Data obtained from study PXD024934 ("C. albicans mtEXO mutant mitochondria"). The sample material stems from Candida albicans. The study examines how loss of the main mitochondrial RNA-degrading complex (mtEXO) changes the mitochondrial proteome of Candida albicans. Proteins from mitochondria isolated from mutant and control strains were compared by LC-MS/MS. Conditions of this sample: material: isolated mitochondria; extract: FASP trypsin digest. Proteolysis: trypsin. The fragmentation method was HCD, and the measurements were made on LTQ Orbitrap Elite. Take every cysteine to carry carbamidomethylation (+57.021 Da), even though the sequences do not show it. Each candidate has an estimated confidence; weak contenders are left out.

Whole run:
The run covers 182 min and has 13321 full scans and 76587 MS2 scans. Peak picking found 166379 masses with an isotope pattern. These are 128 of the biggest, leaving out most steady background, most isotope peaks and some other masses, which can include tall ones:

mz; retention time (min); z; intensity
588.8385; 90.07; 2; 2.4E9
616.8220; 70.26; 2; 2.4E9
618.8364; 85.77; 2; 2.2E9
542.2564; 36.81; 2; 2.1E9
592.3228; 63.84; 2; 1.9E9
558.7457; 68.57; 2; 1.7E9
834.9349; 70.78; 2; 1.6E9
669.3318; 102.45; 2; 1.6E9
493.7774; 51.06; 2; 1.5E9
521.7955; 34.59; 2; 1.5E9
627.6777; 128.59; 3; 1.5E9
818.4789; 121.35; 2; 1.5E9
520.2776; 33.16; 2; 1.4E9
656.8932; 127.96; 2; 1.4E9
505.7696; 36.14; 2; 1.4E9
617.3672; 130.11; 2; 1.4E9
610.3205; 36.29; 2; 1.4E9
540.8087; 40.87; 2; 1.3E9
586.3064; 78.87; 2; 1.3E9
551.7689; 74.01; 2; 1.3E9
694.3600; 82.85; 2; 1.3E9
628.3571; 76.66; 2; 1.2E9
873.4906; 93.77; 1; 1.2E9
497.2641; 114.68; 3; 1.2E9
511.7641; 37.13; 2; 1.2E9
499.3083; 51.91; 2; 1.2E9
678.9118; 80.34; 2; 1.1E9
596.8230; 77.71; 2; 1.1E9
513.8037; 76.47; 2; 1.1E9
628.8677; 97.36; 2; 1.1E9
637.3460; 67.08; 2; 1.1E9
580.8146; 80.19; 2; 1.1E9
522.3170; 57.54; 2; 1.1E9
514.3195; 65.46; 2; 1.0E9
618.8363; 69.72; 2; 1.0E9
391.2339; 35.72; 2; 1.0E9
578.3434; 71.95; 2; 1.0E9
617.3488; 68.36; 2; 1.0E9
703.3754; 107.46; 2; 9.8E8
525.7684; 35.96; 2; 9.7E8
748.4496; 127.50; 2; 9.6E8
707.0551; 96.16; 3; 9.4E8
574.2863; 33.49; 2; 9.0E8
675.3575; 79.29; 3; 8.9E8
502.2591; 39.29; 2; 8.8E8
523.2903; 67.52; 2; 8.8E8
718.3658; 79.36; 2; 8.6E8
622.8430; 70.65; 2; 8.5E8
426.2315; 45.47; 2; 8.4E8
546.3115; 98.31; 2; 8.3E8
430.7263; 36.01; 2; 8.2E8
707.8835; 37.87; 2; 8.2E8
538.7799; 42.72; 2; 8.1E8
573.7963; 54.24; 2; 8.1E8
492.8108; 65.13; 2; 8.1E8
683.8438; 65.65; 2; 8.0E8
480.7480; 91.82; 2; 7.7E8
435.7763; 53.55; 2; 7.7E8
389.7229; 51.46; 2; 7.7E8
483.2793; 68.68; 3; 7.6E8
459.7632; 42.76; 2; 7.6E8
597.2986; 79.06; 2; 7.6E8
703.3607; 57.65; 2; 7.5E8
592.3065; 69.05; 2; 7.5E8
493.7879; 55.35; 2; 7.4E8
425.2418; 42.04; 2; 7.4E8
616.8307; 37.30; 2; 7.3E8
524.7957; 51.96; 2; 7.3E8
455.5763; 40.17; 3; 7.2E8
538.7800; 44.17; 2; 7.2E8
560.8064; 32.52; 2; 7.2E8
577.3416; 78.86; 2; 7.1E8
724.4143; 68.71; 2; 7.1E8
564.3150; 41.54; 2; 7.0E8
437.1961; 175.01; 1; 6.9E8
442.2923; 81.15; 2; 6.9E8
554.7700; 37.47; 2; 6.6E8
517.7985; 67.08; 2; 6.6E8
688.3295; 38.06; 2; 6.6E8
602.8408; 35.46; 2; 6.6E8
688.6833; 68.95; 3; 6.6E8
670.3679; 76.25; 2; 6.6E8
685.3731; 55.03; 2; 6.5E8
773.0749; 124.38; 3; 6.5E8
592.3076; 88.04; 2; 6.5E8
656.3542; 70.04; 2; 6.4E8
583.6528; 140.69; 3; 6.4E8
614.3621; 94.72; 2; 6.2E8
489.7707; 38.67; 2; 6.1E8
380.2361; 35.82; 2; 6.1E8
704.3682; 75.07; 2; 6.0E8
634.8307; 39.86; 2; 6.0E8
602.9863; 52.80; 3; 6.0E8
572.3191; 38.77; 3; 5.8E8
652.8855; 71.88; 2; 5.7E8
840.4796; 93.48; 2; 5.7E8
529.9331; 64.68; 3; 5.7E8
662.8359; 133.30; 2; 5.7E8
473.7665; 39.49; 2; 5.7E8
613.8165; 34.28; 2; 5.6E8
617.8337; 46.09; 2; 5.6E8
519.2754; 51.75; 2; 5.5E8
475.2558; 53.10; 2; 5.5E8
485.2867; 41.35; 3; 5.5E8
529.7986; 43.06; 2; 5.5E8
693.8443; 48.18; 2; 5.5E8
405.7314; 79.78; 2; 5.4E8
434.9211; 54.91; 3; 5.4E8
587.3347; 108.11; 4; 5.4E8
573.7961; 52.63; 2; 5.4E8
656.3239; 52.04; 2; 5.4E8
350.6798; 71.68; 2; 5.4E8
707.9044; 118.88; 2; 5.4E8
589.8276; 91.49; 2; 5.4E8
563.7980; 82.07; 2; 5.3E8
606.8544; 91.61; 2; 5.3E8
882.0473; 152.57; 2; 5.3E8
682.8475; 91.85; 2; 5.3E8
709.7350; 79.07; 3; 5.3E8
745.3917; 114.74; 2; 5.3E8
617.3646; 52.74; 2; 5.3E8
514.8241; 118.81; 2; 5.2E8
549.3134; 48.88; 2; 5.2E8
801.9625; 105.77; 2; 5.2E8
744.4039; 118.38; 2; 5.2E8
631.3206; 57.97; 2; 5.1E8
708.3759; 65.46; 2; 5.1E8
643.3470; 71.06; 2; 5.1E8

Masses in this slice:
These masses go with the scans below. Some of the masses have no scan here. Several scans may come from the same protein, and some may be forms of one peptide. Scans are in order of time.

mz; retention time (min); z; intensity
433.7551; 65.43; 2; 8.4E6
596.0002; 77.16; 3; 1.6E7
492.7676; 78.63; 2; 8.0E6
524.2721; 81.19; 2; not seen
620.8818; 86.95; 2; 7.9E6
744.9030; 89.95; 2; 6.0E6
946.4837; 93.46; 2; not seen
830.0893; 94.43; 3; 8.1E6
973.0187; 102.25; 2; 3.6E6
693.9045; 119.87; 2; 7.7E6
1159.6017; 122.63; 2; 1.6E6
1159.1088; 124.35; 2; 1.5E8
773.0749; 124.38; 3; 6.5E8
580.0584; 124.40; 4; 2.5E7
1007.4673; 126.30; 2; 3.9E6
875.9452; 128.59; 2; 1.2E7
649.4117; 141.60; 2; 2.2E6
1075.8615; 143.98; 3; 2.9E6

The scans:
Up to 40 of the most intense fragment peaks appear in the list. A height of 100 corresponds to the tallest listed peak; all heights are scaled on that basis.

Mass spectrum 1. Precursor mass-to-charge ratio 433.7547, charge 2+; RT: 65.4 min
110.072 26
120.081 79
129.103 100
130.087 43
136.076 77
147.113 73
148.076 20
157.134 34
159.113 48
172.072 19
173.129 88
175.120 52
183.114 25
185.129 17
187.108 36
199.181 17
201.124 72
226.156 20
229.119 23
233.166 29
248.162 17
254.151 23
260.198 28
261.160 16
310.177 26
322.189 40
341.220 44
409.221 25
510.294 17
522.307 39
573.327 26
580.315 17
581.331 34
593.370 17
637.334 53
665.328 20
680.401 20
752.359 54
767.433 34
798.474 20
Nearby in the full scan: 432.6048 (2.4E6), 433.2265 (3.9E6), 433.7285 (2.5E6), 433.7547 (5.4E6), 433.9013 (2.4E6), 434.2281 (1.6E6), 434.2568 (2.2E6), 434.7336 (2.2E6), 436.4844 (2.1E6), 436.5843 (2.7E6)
Peak identities:
129.103,y1-H2O
130.087,y1-NH3
136.076,imm. Y
147.113,y1
159.113,a2
187.108,b2
260.198,y2
510.294,y4
581.331,y5
680.401,y6
767.433,y7
Matches:
1) VSVASYLK - 0.99
From: Protein ARG5,6, mitochondrial (ARG5,6, P78586)
Probably co-isolated: LDDLSFR (2+, m/z 433.23): y1 175.120, b2 229.119, y2 322.189, y3 409.221, y4 522.307, y5 637.334, y6 752.359

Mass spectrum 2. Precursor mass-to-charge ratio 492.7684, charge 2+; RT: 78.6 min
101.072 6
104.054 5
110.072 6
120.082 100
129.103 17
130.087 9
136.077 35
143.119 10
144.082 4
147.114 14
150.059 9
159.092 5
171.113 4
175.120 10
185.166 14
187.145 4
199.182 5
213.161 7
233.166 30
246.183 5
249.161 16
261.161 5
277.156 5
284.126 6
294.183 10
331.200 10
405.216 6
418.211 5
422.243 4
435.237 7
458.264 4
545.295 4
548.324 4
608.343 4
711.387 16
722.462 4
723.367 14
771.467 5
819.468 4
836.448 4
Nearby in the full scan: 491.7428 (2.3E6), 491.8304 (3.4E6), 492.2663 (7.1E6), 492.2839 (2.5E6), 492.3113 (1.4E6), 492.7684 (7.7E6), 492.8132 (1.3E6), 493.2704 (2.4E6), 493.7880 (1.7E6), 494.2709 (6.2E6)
Peak identities:
101.072,imm. Q
120.082,imm. F
129.103,y1-H2O
130.087,y1-NH3
147.114,y1
233.166,a2
261.161,b2
277.156,y2-NH3
294.183,y2
405.216,y3-NH3
422.243,y3
608.343,y5
723.367,y6
836.448,y7
Matches:
1) FLDSVQFK picked at isotope +1 - 0.99
From: Protein ARG5,6, mitochondrial (ARG5,6, P78586)

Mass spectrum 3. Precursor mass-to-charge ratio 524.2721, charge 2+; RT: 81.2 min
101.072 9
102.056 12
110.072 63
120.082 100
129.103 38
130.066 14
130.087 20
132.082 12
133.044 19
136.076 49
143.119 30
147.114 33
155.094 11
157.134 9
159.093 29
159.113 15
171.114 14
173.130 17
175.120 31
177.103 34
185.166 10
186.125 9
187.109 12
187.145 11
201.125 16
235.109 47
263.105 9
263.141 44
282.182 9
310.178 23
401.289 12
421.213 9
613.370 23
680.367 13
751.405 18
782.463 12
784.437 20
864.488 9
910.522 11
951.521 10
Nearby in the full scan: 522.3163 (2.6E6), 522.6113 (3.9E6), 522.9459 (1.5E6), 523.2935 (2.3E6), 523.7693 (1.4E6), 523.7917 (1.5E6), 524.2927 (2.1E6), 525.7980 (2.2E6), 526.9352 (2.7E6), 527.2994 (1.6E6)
Peak identities:
120.082,imm. F
175.120,y1
235.109,a2
263.105,b2
401.289,y3
613.370,y5
784.437,y7
Matches:
1) DFGNPDLLR picked at isotope +1 - 0.60
From: Protein ARG5,6, mitochondrial (ARG5,6, P78586), if the peptide is right

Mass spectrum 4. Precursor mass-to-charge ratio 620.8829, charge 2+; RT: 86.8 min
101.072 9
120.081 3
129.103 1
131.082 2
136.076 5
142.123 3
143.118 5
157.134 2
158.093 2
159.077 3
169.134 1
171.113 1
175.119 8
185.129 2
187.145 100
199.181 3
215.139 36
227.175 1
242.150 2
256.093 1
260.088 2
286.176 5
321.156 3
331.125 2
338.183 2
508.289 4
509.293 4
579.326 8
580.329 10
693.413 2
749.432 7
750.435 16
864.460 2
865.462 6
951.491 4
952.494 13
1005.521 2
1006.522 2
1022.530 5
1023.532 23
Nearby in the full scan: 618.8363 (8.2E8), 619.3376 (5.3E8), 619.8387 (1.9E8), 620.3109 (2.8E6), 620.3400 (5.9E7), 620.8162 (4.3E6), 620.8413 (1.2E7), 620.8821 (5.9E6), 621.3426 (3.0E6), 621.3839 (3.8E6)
Peak identities:
129.103,y1-H2O
199.181,a2
227.175,b2
Matches:
1) LITISGEAPLVK - 0.45
From: Protein ARG5,6, mitochondrial (ARG5,6, P78586), if the peptide is right

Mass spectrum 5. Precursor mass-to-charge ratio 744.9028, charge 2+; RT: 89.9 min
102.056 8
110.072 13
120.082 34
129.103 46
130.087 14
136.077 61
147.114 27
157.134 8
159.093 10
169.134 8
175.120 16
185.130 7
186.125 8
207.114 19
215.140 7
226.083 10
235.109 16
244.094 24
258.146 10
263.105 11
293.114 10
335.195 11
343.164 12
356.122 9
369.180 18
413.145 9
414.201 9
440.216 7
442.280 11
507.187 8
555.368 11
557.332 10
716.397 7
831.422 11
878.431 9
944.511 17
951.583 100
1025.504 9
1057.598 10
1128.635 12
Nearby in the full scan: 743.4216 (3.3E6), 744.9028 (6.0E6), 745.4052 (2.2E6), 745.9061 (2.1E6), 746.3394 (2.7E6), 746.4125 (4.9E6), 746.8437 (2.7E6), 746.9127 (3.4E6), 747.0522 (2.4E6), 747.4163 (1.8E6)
Peak identities:
129.103,y1-H2O
130.087,y1-NH3
147.114,y1
244.094,b3-H2O
258.146,y2-NH3
343.164,b4-H2O
414.201,b5-H2O
716.397,y6
831.422,y7
944.511,y8
1057.598,y9
1128.635,y10
Matches:
1) SSSVAIIDVNDLQK - 0.90
From: Protein ARG5,6, mitochondrial (ARG5,6, P78586)

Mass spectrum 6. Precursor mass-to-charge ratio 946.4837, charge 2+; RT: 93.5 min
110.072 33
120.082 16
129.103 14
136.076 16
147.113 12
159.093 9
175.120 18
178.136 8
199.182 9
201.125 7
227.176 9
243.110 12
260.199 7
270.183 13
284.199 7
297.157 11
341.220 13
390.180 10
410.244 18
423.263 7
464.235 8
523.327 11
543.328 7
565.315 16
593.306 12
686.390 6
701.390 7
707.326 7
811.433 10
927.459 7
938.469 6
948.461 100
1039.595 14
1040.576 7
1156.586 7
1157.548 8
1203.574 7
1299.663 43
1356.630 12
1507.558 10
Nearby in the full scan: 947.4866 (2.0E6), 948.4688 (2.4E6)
Peak identities:
110.072,imm. H
136.076,imm. Y
175.120,y1
199.182,a2
227.176,b2
565.315,a5
593.306,b5
811.433,y7
1299.663,y11
Matches:
1) LIDNHPYLDISYVSSR - 0.80
From: Protein ARG5,6, mitochondrial (ARG5,6, P78586), if the peptide is right

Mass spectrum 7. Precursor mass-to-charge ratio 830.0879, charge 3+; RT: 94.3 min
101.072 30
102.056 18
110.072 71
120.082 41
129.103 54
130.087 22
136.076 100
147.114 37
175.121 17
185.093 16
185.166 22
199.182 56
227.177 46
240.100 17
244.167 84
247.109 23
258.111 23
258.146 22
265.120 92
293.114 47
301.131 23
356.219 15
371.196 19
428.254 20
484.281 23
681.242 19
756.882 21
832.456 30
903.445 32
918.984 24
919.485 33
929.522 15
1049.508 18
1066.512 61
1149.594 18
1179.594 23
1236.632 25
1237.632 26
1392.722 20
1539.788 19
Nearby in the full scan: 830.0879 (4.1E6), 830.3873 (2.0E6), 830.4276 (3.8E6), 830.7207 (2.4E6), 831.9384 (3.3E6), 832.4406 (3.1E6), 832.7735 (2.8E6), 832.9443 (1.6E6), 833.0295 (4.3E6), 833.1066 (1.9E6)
Peak identities:
102.056,a1
120.082,imm. F
129.103,y1-H2O
130.087,y1-NH3
136.076,imm. Y
147.114,y1
185.093,PS internal
244.167,y2
258.146,ISG internal
265.120,a2
293.114,b2
428.254,y4
918.984,y19(2+)
919.485,y19(2+) 13C
1149.594,y12
1236.632,y13
1237.632,y13 13C
1392.722,y15
1539.788,y16
Matches:
1) EYISGTPSIFGVSGYSGAGTKPSPK picked at isotope +1 - 0.90
From: Protein ARG5,6, mitochondrial (ARG5,6, P78586)

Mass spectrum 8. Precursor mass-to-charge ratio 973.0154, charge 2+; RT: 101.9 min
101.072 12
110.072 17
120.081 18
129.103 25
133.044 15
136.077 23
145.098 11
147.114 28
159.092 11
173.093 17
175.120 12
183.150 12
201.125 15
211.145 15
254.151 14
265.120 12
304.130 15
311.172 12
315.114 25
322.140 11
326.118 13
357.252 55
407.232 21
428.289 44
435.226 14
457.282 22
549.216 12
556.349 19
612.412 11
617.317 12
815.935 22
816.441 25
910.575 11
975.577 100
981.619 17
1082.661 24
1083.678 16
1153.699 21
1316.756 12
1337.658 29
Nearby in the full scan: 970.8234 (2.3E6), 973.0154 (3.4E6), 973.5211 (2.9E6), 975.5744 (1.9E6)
Peak identities:
101.072,imm. Q
129.103,y1-H2O
133.044,imm. C(cam)
136.077,imm. Y
147.114,y1
201.125,b2
315.114,PGC internal
357.252,y3
428.289,y4
549.216,PGCYA internal
612.412,y6
815.935,y16(2+)
816.441,y16(2+) 13C
910.575,y9
981.619,y10
1082.661,y11
1153.699,y12
1316.756,y13
Matches:
1) ISNPGCYATAAQVAIAPLK - 0.99
From: Protein ARG5,6, mitochondrial (ARG5,6, P78586)

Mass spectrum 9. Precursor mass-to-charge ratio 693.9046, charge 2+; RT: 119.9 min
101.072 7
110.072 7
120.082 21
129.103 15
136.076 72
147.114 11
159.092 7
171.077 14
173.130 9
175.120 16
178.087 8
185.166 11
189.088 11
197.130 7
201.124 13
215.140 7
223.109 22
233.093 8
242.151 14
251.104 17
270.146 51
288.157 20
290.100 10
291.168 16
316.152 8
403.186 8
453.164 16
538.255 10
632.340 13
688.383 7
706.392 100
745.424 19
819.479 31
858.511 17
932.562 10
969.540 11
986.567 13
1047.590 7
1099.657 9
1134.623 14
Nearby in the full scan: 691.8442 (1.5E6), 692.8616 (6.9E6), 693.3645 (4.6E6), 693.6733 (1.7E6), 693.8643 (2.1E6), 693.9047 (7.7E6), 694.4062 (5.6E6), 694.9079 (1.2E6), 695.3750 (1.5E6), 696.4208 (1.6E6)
Peak identities:
101.072,imm. Q
129.103,y1-H2O
147.114,y1
171.077,b2-H2O
189.088,b2
270.146,b3-H2O
288.157,b3
291.168,y3
632.340,y6
745.424,y7
858.511,y8
969.540,y9-NH3
986.567,y9
1099.657,y10
Matches:
1) STVIQLLNNIGSK - 0.99
From: Protein ARG5,6, mitochondrial (ARG5,6, P78586)
Probably co-isolated: YSSDIIPSFLSR (2+, m/z 692.86): y1 175.120, b2 251.104, b4 453.164, y6 706.392, y7 819.479, y8 932.562, y9 1047.590, y10 1134.623

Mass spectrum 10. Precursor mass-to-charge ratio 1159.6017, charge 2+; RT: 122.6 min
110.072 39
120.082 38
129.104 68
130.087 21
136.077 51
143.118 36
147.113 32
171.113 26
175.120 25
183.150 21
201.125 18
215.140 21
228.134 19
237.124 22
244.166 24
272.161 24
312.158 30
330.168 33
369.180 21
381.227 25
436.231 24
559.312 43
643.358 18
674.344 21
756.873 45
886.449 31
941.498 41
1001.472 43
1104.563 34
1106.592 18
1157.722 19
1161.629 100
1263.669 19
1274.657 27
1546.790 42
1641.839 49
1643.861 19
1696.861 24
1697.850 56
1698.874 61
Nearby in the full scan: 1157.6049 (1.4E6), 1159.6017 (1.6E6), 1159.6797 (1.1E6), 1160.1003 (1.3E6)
Peak identities:
110.072,imm. H
120.082,imm. F
129.104,y1-H2O
130.087,y1-NH3
136.077,imm. Y
143.118,a2
147.113,y1
171.113,b2
244.166,y2
272.161,b3
381.227,y3
643.358,y5
886.449,y7
1001.472,y8
1546.790,b14
Matches:
1) GITYNQPLGLFIN(deam)NEYVHPK - 0.95
From: Aldehyde dehydrogenase (NAD(P)(+)) (ALD5, A0A1D8PGT5)

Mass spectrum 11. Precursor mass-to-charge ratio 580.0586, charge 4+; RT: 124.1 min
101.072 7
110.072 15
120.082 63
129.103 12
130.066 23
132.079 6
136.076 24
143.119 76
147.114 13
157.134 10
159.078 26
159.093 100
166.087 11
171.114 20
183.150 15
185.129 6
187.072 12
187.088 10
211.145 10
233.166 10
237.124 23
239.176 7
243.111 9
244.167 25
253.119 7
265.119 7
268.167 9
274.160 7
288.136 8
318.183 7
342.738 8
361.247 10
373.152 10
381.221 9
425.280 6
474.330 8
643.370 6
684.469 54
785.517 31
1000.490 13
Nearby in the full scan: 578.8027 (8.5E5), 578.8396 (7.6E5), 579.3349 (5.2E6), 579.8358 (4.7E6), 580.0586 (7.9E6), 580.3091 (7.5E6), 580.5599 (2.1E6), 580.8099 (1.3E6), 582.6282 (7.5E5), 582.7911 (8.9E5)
Compared with scan 10, this peptide measures about 0.98 Da lighter. Shared peaks include scan 10's b2, y1 and y2. Shifted by that mass: scan 10's y8 to 1000.490.
Peak identities:
101.072,imm. Q
110.072,imm. H
120.082,imm. F
129.103,y1-H2O
136.076,imm. Y
143.119,a2
147.114,y1
171.114,b2
244.167,y2
268.167,PLG internal
318.183,GLF internal
1000.490,y8
Matches:
1) GITYNQPLGLFINNEYVHPK - 0.90
From: Aldehyde dehydrogenase (NAD(P)(+)) (ALD5, A0A1D8PGT5)
Probably co-isolated: DAWTPILTLK (2+, m/z 579.34): b2 187.072, y3 361.247, b3 373.152, y4 474.330, y6 684.469, y7 785.517

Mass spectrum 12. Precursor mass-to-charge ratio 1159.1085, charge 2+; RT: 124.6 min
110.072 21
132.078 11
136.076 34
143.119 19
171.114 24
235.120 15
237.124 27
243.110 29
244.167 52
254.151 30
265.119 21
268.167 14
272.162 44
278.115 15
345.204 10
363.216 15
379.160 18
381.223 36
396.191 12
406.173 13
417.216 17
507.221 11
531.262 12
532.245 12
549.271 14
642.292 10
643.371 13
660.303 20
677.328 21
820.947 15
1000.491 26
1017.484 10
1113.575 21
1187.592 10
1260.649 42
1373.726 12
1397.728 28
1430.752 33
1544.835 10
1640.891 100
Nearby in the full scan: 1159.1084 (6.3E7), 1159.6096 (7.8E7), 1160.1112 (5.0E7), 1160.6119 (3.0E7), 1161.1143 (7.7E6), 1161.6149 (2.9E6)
Same neutral mass as scan 11, at another charge and at about the same time. Recurring here: that scan's b2, y2 and y8.
Peak identities:
110.072,imm. H
136.076,imm. Y
143.119,a2
171.114,b2
235.120,HP internal
237.124,TY-CO internal
243.110,NQ internal
244.167,y2
254.151,b3-H2O
265.119,TY internal
268.167,PLG internal
272.162,b3
278.115,YN internal
363.216,y3-H2O
381.223,y3
406.173,YNQ internal
417.216,b4-H2O
507.221,TYNQ internal
531.262,b5-H2O
532.245,b5-NH3
549.271,b5
660.303,b6-NH3
677.328,b6
820.947,y14(2+)
1000.491,y8
1113.575,y9
1260.649,y10
1373.726,y11
1430.752,y12
1640.891,y14
Matches:
1) GITYNQPLGLFINNEYVHPK - 0.99
From: Aldehyde dehydrogenase (NAD(P)(+)) (ALD5, A0A1D8PGT5)

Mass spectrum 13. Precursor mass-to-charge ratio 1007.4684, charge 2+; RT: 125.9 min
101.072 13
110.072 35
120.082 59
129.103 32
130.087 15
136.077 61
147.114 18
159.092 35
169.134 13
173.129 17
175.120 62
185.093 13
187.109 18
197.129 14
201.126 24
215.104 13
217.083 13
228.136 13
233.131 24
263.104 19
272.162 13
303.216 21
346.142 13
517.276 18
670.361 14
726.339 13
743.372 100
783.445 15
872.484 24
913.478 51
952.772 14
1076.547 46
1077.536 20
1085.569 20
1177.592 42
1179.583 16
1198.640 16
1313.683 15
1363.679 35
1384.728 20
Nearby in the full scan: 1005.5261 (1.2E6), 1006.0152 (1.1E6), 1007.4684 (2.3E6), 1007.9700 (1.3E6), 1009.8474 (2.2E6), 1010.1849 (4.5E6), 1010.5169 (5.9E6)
Peak identities:
120.082,imm. F
136.077,imm. Y
159.092,imm. W
175.120,y1
217.083,DT internal
228.136,LN internal
263.104,b2
346.142,b3-H2O
517.276,y4
726.339,y6-NH3
743.372,y6
913.478,y8
1076.547,y9
1177.592,y10
1363.679,y11
Matches:
1) FDTTGEWTYGLPELNDR - 0.99
From: Protein ARG5,6, mitochondrial (ARG5,6, P78586)

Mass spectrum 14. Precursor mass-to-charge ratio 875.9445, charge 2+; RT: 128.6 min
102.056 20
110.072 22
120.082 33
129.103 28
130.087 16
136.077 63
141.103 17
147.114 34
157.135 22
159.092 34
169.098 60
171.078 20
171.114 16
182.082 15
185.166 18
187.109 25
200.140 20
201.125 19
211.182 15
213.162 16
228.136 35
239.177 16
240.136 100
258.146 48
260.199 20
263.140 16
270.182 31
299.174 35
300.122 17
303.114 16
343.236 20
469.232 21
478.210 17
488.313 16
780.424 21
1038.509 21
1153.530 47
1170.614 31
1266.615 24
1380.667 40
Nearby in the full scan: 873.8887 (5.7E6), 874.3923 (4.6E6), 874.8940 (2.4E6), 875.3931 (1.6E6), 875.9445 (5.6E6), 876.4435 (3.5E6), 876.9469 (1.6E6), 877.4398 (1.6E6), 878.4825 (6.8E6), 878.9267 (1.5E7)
Peak identities:
102.056,imm. E
129.103,y1-H2O
130.087,y1-NH3
136.077,imm. Y
147.114,y1
169.098,b2-H2O
187.109,b2
200.140,IN-CO internal
228.136,IN internal
240.136,b3-H2O
258.146,b3
260.199,y2
299.174,AIN internal
488.313,y4
780.424,y6
1038.509,y8
1153.530,y9
1266.615,y10
1380.667,y11
Matches:
1) VSAINLDEEYEDLLK - 0.99
From: Protein ARG5,6, mitochondrial (ARG5,6, P78586)

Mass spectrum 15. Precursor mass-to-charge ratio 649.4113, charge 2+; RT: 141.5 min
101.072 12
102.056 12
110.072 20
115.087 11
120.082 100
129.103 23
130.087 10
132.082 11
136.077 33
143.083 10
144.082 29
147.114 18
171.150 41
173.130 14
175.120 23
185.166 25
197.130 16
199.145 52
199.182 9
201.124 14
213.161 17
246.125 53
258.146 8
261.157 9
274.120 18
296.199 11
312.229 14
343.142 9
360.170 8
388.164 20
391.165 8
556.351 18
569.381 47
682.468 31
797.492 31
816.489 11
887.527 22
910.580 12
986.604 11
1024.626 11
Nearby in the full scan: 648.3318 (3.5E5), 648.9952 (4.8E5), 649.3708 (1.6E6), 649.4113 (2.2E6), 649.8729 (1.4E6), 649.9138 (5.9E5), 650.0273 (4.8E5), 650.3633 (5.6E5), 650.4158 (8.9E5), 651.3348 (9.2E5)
Peak identities:
129.103,y1-H2O
130.087,y1-NH3
147.114,y1
171.150,a2
199.145,b2
312.229,b3
816.489,y7
887.527,y8
986.604,y9
Matches:
1) VVIVATIDNLLK - 0.90
From: Protein ARG5,6, mitochondrial (ARG5,6, P78586)

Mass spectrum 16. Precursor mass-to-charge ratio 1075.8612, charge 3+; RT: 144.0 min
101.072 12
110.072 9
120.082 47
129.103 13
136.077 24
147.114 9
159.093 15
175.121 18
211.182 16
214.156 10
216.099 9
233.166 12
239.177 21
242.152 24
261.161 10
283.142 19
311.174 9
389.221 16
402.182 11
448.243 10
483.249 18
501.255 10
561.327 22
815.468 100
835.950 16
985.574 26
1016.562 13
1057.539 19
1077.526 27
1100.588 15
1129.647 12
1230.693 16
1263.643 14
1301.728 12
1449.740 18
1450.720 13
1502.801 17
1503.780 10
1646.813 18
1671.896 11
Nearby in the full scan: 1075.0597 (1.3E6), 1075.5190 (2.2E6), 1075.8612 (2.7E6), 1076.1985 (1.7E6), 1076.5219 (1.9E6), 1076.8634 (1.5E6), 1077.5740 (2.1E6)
Peak identities:
101.072,a2
120.082,imm. F
136.077,imm. Y
175.121,y1
214.156,LQ-CO internal
216.099,SQ internal
242.152,LQ internal
283.142,b4-H2O
402.182,QCL internal
815.468,y7
985.574,y9
1100.588,y10
1263.643,y11
1449.740,y13
Matches:
1) GAATQCLQNINLSQEFGEYDGIPTESLIR picked at isotope +1 - 0.50
From: Protein ARG5,6, mitochondrial (ARG5,6, P78586), if the peptide is right

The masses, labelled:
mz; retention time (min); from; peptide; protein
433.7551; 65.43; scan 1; VSVASYLK; ARG5,6
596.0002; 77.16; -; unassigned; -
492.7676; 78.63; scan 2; FLDSVQFK picked at isotope +1; ARG5,6
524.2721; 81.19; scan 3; DFGNPDLLR picked at isotope +1 (uncertain); ARG5,6, if the peptide is right
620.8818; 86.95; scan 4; LITISGEAPLVK (only a guess); ARG5,6, if the peptide is right
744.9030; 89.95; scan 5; SSSVAIIDVNDLQK; ARG5,6
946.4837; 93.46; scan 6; LIDNHPYLDISYVSSR (uncertain); ARG5,6, if the peptide is right
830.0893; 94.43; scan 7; EYISGTPSIFGVSGYSGAGTKPSPK picked at isotope +1; ARG5,6
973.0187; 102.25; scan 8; ISNPGCYATAAQVAIAPLK; ARG5,6
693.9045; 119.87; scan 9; STVIQLLNNIGSK; ARG5,6
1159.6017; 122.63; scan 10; GITYNQPLGLFIN(deam)NEYVHPK; ALD5
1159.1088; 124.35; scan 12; GITYNQPLGLFINNEYVHPK; ALD5
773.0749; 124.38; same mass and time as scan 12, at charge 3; GITYNQPLGLFINNEYVHPK; ALD5
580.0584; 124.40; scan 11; GITYNQPLGLFINNEYVHPK; ALD5
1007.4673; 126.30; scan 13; FDTTGEWTYGLPELNDR; ARG5,6
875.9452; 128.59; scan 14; VSAINLDEEYEDLLK; ARG5,6
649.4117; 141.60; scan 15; VVIVATIDNLLK; ARG5,6
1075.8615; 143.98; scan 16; GAATQCLQNINLSQEFGEYDGIPTESLIR picked at isotope +1 (uncertain); ARG5,6, if the peptide is right

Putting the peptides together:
- Scans 1, 2, 5, 7, 8, 9, 13, 14 and 15: 9 peptides of Protein ARG5,6, mitochondrial (ARG5,6, P78586). These scans cover residues 55-67, 270-284, 309-322, 370-385, 639-655, 664-707 and 816-827 of its 857 residues. Scans 3, 4, 6 and 16 may belong here too.